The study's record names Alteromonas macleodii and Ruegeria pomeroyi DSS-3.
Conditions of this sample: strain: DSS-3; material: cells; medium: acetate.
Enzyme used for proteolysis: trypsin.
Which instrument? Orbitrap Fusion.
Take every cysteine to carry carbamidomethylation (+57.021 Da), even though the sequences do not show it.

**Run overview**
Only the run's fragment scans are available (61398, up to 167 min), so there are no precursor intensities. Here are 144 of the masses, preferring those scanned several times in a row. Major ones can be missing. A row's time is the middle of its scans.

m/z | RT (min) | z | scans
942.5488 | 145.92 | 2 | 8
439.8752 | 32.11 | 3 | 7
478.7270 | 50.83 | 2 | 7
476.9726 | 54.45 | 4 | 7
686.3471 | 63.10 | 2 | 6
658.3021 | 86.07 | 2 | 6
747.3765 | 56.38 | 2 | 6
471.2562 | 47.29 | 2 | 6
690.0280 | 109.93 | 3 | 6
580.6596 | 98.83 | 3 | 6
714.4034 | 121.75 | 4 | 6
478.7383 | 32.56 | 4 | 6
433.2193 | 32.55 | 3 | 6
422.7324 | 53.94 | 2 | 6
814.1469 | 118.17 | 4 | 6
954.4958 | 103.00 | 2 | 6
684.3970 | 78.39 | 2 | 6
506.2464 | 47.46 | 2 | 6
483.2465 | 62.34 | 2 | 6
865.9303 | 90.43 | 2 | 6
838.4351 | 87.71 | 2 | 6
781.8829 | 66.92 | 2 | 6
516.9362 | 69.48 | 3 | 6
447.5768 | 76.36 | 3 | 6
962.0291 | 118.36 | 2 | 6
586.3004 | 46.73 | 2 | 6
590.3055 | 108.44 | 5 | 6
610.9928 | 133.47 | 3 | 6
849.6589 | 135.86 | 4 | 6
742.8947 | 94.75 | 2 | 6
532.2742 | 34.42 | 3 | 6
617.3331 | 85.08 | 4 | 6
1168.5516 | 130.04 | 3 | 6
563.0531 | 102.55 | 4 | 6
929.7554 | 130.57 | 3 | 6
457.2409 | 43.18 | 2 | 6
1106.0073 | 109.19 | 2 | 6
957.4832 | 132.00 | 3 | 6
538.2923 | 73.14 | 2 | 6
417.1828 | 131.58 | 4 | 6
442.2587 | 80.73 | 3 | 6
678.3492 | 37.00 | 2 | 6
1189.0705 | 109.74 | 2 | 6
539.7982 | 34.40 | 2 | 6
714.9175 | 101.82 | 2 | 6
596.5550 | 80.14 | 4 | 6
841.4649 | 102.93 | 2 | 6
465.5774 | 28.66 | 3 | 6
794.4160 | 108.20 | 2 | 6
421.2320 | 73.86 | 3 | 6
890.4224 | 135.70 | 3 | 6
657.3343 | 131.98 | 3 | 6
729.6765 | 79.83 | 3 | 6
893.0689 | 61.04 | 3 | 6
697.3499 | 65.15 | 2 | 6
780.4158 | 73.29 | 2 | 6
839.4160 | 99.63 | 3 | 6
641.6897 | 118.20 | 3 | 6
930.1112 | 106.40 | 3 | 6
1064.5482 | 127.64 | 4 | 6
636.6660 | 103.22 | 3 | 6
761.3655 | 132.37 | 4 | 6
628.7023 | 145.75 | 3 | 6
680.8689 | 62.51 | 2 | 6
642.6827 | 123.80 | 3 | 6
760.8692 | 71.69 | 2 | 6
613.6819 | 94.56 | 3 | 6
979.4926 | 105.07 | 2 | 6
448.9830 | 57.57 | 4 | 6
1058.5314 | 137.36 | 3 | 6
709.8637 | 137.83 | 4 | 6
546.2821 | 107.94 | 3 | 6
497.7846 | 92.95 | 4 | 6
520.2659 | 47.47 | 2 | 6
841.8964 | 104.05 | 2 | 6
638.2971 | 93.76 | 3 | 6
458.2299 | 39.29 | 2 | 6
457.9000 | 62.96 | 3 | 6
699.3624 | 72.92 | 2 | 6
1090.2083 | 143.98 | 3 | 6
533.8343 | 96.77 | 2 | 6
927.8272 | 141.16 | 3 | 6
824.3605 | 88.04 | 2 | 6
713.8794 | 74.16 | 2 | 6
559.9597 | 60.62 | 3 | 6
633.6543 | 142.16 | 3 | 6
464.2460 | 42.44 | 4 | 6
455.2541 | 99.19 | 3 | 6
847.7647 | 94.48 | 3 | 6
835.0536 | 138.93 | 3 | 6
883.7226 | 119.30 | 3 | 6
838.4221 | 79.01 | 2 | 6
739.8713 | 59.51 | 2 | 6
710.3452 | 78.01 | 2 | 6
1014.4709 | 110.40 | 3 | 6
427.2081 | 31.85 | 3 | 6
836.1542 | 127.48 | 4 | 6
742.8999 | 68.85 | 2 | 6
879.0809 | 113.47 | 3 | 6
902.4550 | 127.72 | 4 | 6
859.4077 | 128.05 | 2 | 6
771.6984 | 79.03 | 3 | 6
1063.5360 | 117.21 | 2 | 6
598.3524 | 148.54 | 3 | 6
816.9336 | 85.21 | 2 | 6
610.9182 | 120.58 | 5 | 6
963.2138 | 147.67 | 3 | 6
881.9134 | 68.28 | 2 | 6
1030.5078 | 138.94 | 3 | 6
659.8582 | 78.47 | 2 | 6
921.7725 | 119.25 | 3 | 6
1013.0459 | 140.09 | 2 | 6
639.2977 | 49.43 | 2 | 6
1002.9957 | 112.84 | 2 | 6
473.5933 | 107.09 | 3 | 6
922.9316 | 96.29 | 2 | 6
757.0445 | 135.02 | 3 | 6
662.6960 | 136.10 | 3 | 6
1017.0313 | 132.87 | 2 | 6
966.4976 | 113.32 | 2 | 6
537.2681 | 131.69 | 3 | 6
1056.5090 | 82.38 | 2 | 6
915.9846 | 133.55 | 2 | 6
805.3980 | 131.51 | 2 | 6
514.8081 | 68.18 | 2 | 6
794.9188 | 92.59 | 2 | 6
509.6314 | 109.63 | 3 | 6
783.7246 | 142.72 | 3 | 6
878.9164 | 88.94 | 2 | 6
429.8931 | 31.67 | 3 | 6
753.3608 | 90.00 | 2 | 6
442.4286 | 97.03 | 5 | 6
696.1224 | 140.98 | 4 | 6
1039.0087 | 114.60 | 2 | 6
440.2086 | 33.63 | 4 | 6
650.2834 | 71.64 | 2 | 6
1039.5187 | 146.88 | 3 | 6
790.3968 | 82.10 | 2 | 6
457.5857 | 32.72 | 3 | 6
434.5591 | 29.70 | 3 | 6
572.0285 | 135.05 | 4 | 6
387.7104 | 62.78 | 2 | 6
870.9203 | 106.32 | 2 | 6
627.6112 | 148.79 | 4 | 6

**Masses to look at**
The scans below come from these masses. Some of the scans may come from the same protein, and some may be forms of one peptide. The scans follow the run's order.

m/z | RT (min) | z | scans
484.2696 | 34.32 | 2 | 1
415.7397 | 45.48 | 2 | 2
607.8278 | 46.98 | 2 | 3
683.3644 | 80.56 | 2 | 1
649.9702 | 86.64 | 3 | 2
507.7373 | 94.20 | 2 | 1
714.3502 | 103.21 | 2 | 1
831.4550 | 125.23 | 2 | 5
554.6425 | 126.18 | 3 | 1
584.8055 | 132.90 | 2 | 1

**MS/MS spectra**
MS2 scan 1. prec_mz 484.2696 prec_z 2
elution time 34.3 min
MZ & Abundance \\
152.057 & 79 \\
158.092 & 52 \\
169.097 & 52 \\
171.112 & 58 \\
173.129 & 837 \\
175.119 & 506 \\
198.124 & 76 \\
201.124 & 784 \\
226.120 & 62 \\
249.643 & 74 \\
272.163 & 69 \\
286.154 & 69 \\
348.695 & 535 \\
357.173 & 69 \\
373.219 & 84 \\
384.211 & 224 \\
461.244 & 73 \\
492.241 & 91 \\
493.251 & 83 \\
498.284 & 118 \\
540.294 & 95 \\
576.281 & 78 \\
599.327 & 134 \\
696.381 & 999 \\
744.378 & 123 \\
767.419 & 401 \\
Proposed peptide: SLAPTHSVR
ID confidence: firm
Protein: Uncharacterized protein (HW564_10985, A0A850LHF8)
Fragment assignments: 158.092 = y(1)-NH3; 169.097 = AP internal; 173.129 = a(2); 175.119 = y(1); 201.124 = b(2); 249.643 = y(4) 2+; 272.163 = b(3); 348.695 = y(6) 2+; 384.211 = y(7) 2+; 498.284 = y(4); 599.327 = y(5); 696.381 = y(6); 767.419 = y(7)

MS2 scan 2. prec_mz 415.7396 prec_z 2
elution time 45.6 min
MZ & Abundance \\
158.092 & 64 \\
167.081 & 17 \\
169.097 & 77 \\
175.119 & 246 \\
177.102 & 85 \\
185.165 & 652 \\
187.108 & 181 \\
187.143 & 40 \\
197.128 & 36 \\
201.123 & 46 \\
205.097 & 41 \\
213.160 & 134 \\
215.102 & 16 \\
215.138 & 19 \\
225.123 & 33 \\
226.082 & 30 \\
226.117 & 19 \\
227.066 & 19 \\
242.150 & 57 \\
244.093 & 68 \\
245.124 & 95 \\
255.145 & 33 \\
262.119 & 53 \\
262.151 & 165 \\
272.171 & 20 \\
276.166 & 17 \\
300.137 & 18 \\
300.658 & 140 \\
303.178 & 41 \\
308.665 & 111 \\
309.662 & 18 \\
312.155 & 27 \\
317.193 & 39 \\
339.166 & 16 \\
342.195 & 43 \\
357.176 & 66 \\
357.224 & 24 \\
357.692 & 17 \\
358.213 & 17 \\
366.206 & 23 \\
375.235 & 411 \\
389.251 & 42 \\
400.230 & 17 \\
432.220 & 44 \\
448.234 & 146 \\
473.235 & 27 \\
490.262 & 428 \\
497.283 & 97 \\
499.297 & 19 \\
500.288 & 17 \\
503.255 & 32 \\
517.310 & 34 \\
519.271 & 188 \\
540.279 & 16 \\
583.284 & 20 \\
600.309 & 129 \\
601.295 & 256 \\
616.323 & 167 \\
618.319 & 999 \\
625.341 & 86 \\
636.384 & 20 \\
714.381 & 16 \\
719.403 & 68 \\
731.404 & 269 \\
Proposed peptide: VLQDISR
ID confidence: firm
Protein: Methyltransferase FkbM domain-containing protein (SPO1725, Q5LSP0)
Fragment assignments: 158.092 = y(1)-NH3; 175.119 = y(1); 185.165 = a(2); 201.123 = IS internal; 213.160 = b(2); 242.150 = LQ internal; 244.093 = QD internal; 245.124 = y(2)-NH3; 262.151 = y(2); 300.658 = y(5)-H2O 2+; 309.662 = y(5) 2+; 357.176 = LQD internal; 357.224 = y(3)-H2O; 357.692 = y(6)-NH3 2+; 366.206 = y(6) 2+; 375.235 = y(3); 473.235 = y(4)-NH3; 490.262 = y(4); 600.309 = y(5)-H2O; 601.295 = y(5)-NH3; 618.319 = y(5); 714.381 = y(6)-NH3; 731.404 = y(6)
Probable co-eluting peptide: GFGAPQPR/2 at m/z 415.22, with 205.097 = b(2); 262.119 = b(3); 272.171 = y(2); 400.230 = y(3); 497.283 = y(4); 625.341 = y(6)

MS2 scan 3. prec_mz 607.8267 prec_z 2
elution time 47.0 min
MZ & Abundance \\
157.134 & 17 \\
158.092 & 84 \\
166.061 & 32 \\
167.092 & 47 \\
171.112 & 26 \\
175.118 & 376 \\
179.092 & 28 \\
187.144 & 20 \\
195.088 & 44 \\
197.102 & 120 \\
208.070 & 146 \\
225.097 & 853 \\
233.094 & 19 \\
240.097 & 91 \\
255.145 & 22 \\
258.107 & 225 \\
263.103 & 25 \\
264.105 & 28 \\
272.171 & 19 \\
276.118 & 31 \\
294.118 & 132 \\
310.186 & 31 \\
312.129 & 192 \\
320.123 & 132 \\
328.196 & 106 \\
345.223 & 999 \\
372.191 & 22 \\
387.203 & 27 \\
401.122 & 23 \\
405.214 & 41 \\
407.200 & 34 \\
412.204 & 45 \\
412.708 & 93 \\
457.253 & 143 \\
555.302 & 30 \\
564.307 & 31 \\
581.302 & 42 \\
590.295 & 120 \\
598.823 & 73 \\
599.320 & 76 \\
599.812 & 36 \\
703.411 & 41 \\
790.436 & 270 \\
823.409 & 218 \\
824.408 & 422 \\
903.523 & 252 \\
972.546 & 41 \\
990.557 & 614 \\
Proposed peptide: SHSISNTTLVR
ID confidence: firm
Protein: Methyltransferase FkbM domain-containing protein (SPO1725, Q5LSP0)
Fragment assignments: 158.092 = y(1)-NH3; 175.118 = y(1); 197.102 = a(2); 225.097 = b(2); 294.118 = b(3)-H2O; 312.129 = b(3); 407.200 = b(4)-H2O; 555.302 = y(10)-H2O 2+; 564.307 = y(10) 2+; 598.823 = precursor-H2O 2+; 599.320 = precursor-NH3 2+; 703.411 = y(6); 790.436 = y(7); 903.523 = y(8); 972.546 = y(9)-H2O; 990.557 = y(9)

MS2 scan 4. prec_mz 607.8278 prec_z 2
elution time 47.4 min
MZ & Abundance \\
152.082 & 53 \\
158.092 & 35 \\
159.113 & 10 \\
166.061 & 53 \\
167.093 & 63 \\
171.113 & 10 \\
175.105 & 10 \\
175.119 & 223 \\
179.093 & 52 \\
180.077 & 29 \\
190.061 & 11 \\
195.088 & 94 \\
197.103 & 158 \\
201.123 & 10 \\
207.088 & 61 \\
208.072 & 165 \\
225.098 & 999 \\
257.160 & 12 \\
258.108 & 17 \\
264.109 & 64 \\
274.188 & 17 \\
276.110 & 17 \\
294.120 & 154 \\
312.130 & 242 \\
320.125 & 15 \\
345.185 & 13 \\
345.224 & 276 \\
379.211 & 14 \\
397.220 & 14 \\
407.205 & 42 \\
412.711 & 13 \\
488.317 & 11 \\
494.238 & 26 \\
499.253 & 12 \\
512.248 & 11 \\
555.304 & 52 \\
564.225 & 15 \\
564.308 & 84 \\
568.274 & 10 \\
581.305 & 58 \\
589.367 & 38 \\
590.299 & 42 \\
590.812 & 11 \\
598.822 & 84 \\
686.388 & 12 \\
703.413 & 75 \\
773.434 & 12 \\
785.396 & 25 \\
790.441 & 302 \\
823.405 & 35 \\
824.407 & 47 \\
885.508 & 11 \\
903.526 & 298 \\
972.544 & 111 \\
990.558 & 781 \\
The same precursor as scan 3 and at about the same time. Shared peaks include that scan's b(2), b(3), y(1), y(6), y(7), y(8), y(9) and y(10) 2+.
Proposed peptide: SHSISNTTLVR
ID confidence: firm
Protein: Methyltransferase FkbM domain-containing protein (SPO1725, Q5LSP0)
Fragment assignments: 158.092 = y(1)-NH3; 175.119 = y(1); 197.103 = a(2); 201.123 = SI internal; 207.088 = b(2)-H2O; 225.098 = b(2); 257.160 = y(2)-NH3; 274.188 = y(2); 294.120 = b(3)-H2O; 312.130 = b(3); 407.205 = b(4)-H2O; 488.317 = y(4); 494.238 = b(5)-H2O; 512.248 = b(5); 555.304 = y(10)-H2O 2+; 564.308 = y(10) 2+; 589.367 = y(5); 598.822 = precursor-H2O 2+; 686.388 = y(6)-NH3; 703.413 = y(6); 790.441 = y(7); 885.508 = y(8)-H2O; 903.526 = y(8); 972.544 = y(9)-H2O; 990.558 = y(9)

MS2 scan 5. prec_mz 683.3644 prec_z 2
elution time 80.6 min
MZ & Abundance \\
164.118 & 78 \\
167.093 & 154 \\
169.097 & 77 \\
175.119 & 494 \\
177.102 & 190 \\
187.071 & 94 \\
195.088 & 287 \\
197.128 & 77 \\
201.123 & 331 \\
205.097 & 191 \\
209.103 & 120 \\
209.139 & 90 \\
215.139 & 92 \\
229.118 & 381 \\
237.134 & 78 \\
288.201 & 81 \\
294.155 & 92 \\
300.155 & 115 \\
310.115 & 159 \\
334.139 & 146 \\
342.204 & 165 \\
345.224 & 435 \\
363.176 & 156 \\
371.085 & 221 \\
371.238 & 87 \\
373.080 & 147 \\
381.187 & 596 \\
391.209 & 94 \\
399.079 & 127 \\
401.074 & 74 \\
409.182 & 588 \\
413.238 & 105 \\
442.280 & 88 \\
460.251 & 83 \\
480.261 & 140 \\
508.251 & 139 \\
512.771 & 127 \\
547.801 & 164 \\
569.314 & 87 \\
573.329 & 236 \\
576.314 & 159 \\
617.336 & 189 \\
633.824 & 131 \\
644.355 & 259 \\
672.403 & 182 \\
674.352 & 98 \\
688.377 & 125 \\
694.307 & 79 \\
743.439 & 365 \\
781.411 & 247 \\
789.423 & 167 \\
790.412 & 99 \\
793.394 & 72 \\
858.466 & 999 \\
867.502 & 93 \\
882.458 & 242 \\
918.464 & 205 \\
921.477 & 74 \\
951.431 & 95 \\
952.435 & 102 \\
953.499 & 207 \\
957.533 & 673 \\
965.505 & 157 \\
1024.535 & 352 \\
Proposed peptide: VDGHVDAVLDAVR
ID confidence: good
Protein: thioredoxin-dependent peroxiredoxin (SPO2228, Q5LRA1)
Fragment assignments: 175.119 = y(1); 294.155 = GHV internal; 300.155 = LDA internal; 310.115 = DGH internal; 345.224 = y(3); 381.187 = a(4); 409.182 = b(4); 460.251 = y(4); 508.251 = b(5); 547.801 = y(10) 2+; 573.329 = y(5); 576.314 = y(11) 2+; 633.824 = y(12) 2+; 672.403 = y(6); 674.352 = precursor-H2O 2+; 743.439 = y(7); 858.466 = y(8); 957.533 = y(9)
Probable co-eluting peptide: GFEIETAGSVAAGR/2 at m/z 682.84, with 205.097 = b(2); 334.139 = b(3); 617.336 = y(7); 688.377 = y(8); 789.423 = y(9); 918.464 = y(10)

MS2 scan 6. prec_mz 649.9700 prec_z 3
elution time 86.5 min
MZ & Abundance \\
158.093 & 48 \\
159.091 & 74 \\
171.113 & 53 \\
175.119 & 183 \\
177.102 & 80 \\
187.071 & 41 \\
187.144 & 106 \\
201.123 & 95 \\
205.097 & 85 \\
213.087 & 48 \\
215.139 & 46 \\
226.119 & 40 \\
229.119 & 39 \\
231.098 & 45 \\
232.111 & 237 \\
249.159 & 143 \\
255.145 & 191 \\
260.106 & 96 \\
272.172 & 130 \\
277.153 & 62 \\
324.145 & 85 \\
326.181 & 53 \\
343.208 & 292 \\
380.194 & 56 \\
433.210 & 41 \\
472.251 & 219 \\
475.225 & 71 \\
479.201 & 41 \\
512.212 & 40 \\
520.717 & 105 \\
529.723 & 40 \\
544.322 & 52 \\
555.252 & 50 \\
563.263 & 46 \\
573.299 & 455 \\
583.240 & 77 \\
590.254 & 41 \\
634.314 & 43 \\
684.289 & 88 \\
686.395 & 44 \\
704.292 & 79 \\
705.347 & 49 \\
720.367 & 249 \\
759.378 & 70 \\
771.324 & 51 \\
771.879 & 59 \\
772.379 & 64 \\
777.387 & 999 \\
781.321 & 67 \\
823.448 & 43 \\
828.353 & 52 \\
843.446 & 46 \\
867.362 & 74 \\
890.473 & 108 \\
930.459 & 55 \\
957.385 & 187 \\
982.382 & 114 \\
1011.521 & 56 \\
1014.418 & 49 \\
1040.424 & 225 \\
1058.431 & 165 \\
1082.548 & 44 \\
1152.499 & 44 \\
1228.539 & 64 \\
Proposed peptide: CVWHTSGETLGFTEAPR
ID confidence: firm
Protein: Methyltransferase FkbM domain-containing protein (SPO1725, Q5LSP0)
Fragment assignments: 158.093 = y(1)-NH3; 159.091 = imm W; 171.113 = LG internal; 175.119 = y(1); 177.102 = GF-CO internal; 187.071 = GE internal; 187.144 = TL-CO internal; 205.097 = GF internal; 213.087 = ET-H2O internal; 215.139 = TL internal; 231.098 = ET internal; 232.111 = a(2); 255.145 = y(2)-NH3; 260.106 = b(2); 272.172 = y(2); 324.145 = WH internal; 326.181 = y(3)-NH3; 343.208 = y(3); 380.194 = y(7)-H2O 2+; 472.251 = y(4); 479.201 = b(8) 2+; 520.717 = b(9)-H2O 2+; 529.723 = b(9) 2+; 555.252 = a(4); 573.299 = y(5); 583.240 = b(4); 684.289 = b(5); 720.367 = y(6); 759.378 = y(7)-H2O; 771.324 = b(6); 777.387 = y(7); 890.473 = y(8); 957.385 = b(8); 1040.424 = b(9)-H2O; 1058.431 = b(9); 1228.539 = b(11)
Probable co-eluting peptide: IYEPTDFAGMHAAGAVAAR/3 at m/z 649.98, with 277.153 = b(2); 544.322 = y(6); 686.395 = y(8); 823.448 = y(9); 1011.521 = y(11); 1082.548 = y(12)

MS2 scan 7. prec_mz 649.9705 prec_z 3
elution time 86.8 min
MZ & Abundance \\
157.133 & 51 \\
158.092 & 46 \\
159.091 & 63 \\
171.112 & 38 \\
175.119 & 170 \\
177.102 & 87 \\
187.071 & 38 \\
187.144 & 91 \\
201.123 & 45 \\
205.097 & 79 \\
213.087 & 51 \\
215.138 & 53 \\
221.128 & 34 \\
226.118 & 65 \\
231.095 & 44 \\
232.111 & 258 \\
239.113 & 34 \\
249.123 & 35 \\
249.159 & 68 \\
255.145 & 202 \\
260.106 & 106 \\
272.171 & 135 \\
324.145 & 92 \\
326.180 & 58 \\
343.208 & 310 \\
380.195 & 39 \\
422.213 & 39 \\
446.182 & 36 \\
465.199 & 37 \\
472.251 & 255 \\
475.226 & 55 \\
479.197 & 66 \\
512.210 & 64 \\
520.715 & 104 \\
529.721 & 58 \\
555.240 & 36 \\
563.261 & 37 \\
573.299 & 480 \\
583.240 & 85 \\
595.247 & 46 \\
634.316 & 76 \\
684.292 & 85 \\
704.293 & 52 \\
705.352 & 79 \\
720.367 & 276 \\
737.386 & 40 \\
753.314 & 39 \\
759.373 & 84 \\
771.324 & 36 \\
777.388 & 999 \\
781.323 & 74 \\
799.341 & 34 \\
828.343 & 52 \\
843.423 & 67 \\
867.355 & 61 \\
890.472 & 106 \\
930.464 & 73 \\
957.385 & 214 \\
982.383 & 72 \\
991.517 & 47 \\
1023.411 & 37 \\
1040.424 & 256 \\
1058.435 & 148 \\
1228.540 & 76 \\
Same precursor as scan 6 and at about the same time. Recurring here: that scan's y(1), y(2), y(3), y(4), y(5), y(6), y(7) and y(8).
Proposed peptide: CVWHTSGETLGFTEAPR
ID confidence: firm
Protein: Methyltransferase FkbM domain-containing protein (SPO1725, Q5LSP0)
Fragment assignments: 158.092 = y(1)-NH3; 159.091 = imm W; 171.112 = LG internal; 175.119 = y(1); 177.102 = GF-CO internal; 187.071 = GE internal; 187.144 = TL-CO internal; 205.097 = GF internal; 215.138 = TL internal; 221.128 = FT-CO internal; 232.111 = a(2); 239.113 = HT internal; 249.123 = FT internal; 255.145 = y(2)-NH3; 260.106 = b(2); 272.171 = y(2); 324.145 = WH internal; 326.180 = y(3)-NH3; 343.208 = y(3); 380.195 = y(7)-H2O 2+; 446.182 = b(3); 472.251 = y(4); 479.197 = b(8) 2+; 520.715 = b(9)-H2O 2+; 529.721 = b(9) 2+; 573.299 = y(5); 583.240 = b(4); 684.292 = b(5); 720.367 = y(6); 753.314 = b(6)-H2O; 759.373 = y(7)-H2O; 771.324 = b(6); 777.388 = y(7); 828.343 = b(7); 890.472 = y(8); 957.385 = b(8); 991.517 = y(9); 1040.424 = b(9)-H2O; 1058.435 = b(9); 1228.540 = b(11)

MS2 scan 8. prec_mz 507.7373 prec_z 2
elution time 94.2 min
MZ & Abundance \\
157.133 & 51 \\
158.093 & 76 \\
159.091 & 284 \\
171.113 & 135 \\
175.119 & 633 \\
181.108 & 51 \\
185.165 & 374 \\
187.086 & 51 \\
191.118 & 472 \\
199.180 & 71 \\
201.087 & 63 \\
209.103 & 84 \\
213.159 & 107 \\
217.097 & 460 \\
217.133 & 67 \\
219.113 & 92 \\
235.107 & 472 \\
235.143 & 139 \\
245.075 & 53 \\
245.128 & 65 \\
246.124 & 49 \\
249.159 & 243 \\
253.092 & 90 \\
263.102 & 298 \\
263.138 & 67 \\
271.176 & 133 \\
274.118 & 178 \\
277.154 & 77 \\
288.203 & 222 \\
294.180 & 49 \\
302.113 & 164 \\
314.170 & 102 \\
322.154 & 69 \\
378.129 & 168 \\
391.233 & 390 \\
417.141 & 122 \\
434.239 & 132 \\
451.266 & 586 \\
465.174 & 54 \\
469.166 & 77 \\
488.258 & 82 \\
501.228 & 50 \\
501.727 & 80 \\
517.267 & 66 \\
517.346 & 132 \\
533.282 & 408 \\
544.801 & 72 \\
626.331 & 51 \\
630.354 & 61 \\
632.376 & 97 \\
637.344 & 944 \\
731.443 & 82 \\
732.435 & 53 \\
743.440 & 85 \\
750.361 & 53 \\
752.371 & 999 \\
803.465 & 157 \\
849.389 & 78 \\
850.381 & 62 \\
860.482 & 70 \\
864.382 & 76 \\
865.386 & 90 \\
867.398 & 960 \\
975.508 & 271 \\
Proposed peptide: FDDWYLR
ID confidence: firm
Protein: Methyltransferase FkbM domain-containing protein (SPO1725, Q5LSP0)
Fragment assignments: 158.093 = y(1)-NH3; 159.091 = imm W; 175.119 = y(1); 235.107 = a(2); 249.159 = YL-CO internal; 263.102 = b(2); 271.176 = y(2)-NH3; 274.118 = DW-CO internal; 277.154 = YL internal; 288.203 = y(2); 302.113 = DW internal; 378.129 = b(3); 417.141 = DDW internal; 434.239 = y(3)-NH3; 451.266 = y(3); 465.174 = DWY internal; 637.344 = y(4); 752.371 = y(5); 849.389 = y(6)-H2O; 867.398 = y(6)
Probable co-eluting peptide: GIVYIDEVDKITR/3 at m/z 507.62, with 171.113 = b(2); 517.346 = y(4); 632.376 = y(5); 731.443 = y(6); 860.482 = y(7); 975.508 = y(8)

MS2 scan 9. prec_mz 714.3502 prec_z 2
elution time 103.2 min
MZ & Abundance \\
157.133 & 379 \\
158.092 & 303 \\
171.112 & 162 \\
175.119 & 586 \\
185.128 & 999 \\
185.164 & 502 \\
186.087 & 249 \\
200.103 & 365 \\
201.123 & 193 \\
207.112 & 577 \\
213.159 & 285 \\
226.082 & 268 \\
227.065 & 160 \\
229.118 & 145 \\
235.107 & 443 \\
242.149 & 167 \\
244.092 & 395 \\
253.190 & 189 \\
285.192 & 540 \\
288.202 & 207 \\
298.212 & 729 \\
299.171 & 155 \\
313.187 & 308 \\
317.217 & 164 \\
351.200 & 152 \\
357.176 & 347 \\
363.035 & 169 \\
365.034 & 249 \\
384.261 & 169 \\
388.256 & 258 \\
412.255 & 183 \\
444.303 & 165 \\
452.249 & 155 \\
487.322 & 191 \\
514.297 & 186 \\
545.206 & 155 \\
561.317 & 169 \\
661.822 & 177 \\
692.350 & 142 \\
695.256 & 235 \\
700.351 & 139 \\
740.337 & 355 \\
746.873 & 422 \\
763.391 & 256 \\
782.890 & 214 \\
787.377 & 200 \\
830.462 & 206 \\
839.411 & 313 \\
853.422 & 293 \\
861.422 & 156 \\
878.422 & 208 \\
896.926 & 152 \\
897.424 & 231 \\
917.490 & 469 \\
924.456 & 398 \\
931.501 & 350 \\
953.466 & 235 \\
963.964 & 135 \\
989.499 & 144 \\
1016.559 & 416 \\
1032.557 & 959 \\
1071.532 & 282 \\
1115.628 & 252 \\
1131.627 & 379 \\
Proposed peptide: QDLFALCQTGFK
ID confidence: good
Protein: Methyltransferase FkbM domain-containing protein (SPO1725, Q5LSP0)
Fragment assignments: 226.082 = b(2)-H2O; 227.065 = b(2)-NH3; 244.092 = b(2); 351.200 = y(3); 357.176 = b(3); 452.249 = y(4); 740.337 = y(6); 853.422 = y(7); 924.456 = y(8); 1071.532 = y(9)
Probable co-eluting peptide: LALVTTDEVVAAVK/2 at m/z 714.91, with 185.128 = b(2); 298.212 = b(3); 317.217 = y(3); 388.256 = y(4); 487.322 = y(5); 830.462 = y(8); 931.501 = y(9); 1032.557 = y(10); 1131.627 = y(11)

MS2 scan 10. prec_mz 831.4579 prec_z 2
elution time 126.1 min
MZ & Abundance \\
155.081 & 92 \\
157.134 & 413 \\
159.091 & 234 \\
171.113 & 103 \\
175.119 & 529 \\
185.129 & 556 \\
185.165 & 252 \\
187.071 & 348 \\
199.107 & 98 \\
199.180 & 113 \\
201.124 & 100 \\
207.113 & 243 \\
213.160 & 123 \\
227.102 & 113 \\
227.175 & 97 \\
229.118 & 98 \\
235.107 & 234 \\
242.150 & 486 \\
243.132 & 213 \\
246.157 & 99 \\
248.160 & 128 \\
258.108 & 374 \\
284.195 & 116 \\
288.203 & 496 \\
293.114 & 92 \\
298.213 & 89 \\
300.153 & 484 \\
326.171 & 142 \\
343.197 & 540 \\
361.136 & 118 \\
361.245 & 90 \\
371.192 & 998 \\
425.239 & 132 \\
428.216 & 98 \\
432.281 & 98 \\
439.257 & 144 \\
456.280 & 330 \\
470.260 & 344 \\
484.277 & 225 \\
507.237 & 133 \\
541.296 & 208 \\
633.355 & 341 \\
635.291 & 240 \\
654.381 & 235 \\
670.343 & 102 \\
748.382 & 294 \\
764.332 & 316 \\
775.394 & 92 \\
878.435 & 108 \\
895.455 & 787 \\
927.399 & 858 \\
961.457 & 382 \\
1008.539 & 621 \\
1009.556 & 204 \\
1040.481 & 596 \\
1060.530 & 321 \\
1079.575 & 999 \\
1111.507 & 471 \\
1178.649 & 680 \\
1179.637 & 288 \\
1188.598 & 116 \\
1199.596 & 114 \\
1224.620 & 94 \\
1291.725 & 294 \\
Proposed peptide: LAGEIVALFDSNALTK
ID confidence: firm
Protein: Uncharacterized protein (HW564_10985, A0A850LHF8)
Fragment assignments: 157.134 = a(2); 185.129 = b(2); 242.150 = b(3); 248.160 = y(2); 258.108 = AGE internal; 284.195 = IVA internal; 300.153 = GEI internal; 343.197 = a(4); 361.245 = y(3); 371.192 = b(4); 432.281 = y(4); 456.280 = a(5); 484.277 = b(5); 633.355 = y(6); 654.381 = b(7); 748.382 = y(7); 878.435 = y(8)-NH3; 895.455 = y(8); 1008.539 = y(9); 1079.575 = y(10); 1178.649 = y(11); 1291.725 = y(12)
Probable co-eluting peptide: LLAEDGALASEEALAIYEQTCAR/3 at m/z 832.08, with 175.119 = y(1); 227.175 = b(2); 246.157 = y(2); 298.213 = b(3); 507.237 = y(4); 635.291 = y(5); 670.343 = b(7); 764.332 = y(6); 927.399 = y(7); 1040.481 = y(8)

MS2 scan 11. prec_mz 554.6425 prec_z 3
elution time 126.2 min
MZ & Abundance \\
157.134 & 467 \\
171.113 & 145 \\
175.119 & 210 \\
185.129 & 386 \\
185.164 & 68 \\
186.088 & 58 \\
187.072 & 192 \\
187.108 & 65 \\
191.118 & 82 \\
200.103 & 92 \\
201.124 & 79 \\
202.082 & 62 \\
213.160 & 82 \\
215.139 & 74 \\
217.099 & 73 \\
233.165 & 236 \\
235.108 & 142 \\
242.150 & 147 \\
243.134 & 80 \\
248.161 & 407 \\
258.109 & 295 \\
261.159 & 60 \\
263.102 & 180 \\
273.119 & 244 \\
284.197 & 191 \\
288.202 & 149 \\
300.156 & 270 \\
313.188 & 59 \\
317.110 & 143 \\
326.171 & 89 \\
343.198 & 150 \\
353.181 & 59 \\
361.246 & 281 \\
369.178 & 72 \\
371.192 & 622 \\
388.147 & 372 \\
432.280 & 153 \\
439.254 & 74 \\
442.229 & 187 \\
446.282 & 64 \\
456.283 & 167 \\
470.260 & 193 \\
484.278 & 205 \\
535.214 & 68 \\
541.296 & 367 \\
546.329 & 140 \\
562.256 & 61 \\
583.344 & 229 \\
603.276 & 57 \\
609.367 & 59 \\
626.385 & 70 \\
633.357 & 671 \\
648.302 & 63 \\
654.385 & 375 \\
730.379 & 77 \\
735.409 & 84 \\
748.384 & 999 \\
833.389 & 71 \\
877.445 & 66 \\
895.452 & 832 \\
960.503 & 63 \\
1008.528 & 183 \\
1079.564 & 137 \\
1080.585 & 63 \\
Same neutral mass as scan 10, at another charge and at about the same time. Recurring here: scan 10's y(2), y(3), y(4), y(6), y(7), y(8), y(9) and y(10).
Proposed peptide: LAGEIVALFDSNALTK
ID confidence: firm
Protein: Uncharacterized protein (HW564_10985, A0A850LHF8)
Fragment assignments: 157.134 = a(2); 171.113 = VA internal; 185.129 = b(2); 185.164 = IV-CO internal; 186.088 = NA internal; 187.072 = GE internal; 202.082 = SN internal; 213.160 = IV internal; 215.139 = LT internal; 233.165 = LF-CO internal; 235.108 = FD-CO internal; 242.150 = b(3); 243.134 = EI internal; 248.161 = y(2); 258.109 = AGE internal; 261.159 = LF internal; 263.102 = FD internal; 273.119 = SNA internal; 284.197 = IVA internal; 300.156 = GEI internal; 317.110 = DSN internal; 343.198 = a(4); 353.181 = b(4)-H2O; 361.246 = y(3); 371.192 = b(4); 388.147 = DSNA internal; 432.280 = y(4); 456.283 = a(5); 484.278 = b(5); 546.329 = y(5); 583.344 = b(6); 626.385 = a(7); 633.357 = y(6); 654.385 = b(7); 730.379 = y(7)-H2O; 748.384 = y(7); 877.445 = y(8)-H2O; 895.452 = y(8); 1008.528 = y(9); 1079.564 = y(10)

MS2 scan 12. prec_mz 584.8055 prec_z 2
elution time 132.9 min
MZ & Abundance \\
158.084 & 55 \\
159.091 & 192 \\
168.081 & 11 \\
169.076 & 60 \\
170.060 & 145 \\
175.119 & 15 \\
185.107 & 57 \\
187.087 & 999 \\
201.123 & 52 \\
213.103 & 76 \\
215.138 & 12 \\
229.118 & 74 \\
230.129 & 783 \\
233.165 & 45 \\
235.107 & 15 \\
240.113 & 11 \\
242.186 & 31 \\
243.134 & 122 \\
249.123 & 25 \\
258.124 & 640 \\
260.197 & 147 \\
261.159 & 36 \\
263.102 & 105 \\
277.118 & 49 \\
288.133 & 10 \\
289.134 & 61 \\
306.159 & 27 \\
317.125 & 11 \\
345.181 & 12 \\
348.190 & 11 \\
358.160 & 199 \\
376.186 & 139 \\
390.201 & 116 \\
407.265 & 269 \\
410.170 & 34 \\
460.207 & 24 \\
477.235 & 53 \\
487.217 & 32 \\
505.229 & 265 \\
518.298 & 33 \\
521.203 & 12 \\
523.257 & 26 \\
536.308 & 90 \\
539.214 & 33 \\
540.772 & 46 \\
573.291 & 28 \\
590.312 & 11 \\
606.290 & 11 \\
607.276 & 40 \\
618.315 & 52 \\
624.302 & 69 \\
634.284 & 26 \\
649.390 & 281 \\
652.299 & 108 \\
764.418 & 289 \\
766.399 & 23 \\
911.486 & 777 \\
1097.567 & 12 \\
Proposed peptide: AWFDLEFLK
ID confidence: firm
Protein: Methyltransferase FkbM domain-containing protein (SPO1725, Q5LSP0)
Fragment assignments: 159.091 = imm W; 201.123 = DL-CO internal; 215.138 = LE-CO internal; 229.118 = DL internal; 230.129 = a(2); 233.165 = FL-CO internal; 235.107 = FD-CO internal; 240.113 = b(2)-H2O; 242.186 = y(2)-H2O; 243.134 = LE internal; 249.123 = EF-CO internal; 258.124 = b(2); 260.197 = y(2); 261.159 = FL internal; 263.102 = FD internal; 277.118 = EF internal; 358.160 = DLE internal; 376.186 = FDL internal; 390.201 = LEF internal; 407.265 = y(3); 505.229 = FDLE internal; 518.298 = y(4)-H2O; 536.308 = y(4); 540.772 = y(8)-NH3 2+; 649.390 = y(5); 764.418 = y(6); 911.486 = y(7); 1097.567 = y(8)

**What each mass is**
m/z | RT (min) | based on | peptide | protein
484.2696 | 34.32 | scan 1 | SLAPTHSVR | Uncharacterized protein (A0A850LHF8)
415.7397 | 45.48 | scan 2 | VLQDISR | Methyltransferase FkbM domain-containing protein (Q5LSP0)
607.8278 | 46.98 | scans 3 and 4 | SHSISNTTLVR | Methyltransferase FkbM domain-containing protein (Q5LSP0)
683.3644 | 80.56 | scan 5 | VDGHVDAVLDAVR | thioredoxin-dependent peroxiredoxin (Q5LRA1)
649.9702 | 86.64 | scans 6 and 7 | CVWHTSGETLGFTEAPR | Methyltransferase FkbM domain-containing protein (Q5LSP0)
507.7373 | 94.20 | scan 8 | FDDWYLR | Methyltransferase FkbM domain-containing protein (Q5LSP0)
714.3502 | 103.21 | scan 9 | QDLFALCQTGFK | Methyltransferase FkbM domain-containing protein (Q5LSP0)
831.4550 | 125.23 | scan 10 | LAGEIVALFDSNALTK | Uncharacterized protein (A0A850LHF8)
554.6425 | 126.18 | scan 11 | LAGEIVALFDSNALTK | Uncharacterized protein (A0A850LHF8)
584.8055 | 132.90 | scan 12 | AWFDLEFLK | Methyltransferase FkbM domain-containing protein (Q5LSP0)

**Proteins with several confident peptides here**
- Scans 1, 10 and 11: 2 peptides of Uncharacterized protein (HW564_10985, A0A850LHF8). These scans cover residues 161-176 and 183-191 of its 219 residues.
- Scans 2, 3, 4, 6, 7, 8, 9 and 12: 6 peptides of Methyltransferase FkbM domain-containing protein (SPO1725, Q5LSP0). These scans cover residues 2-12, 25-33, 56-67, 122-138 and 232-245 of its 247 residues.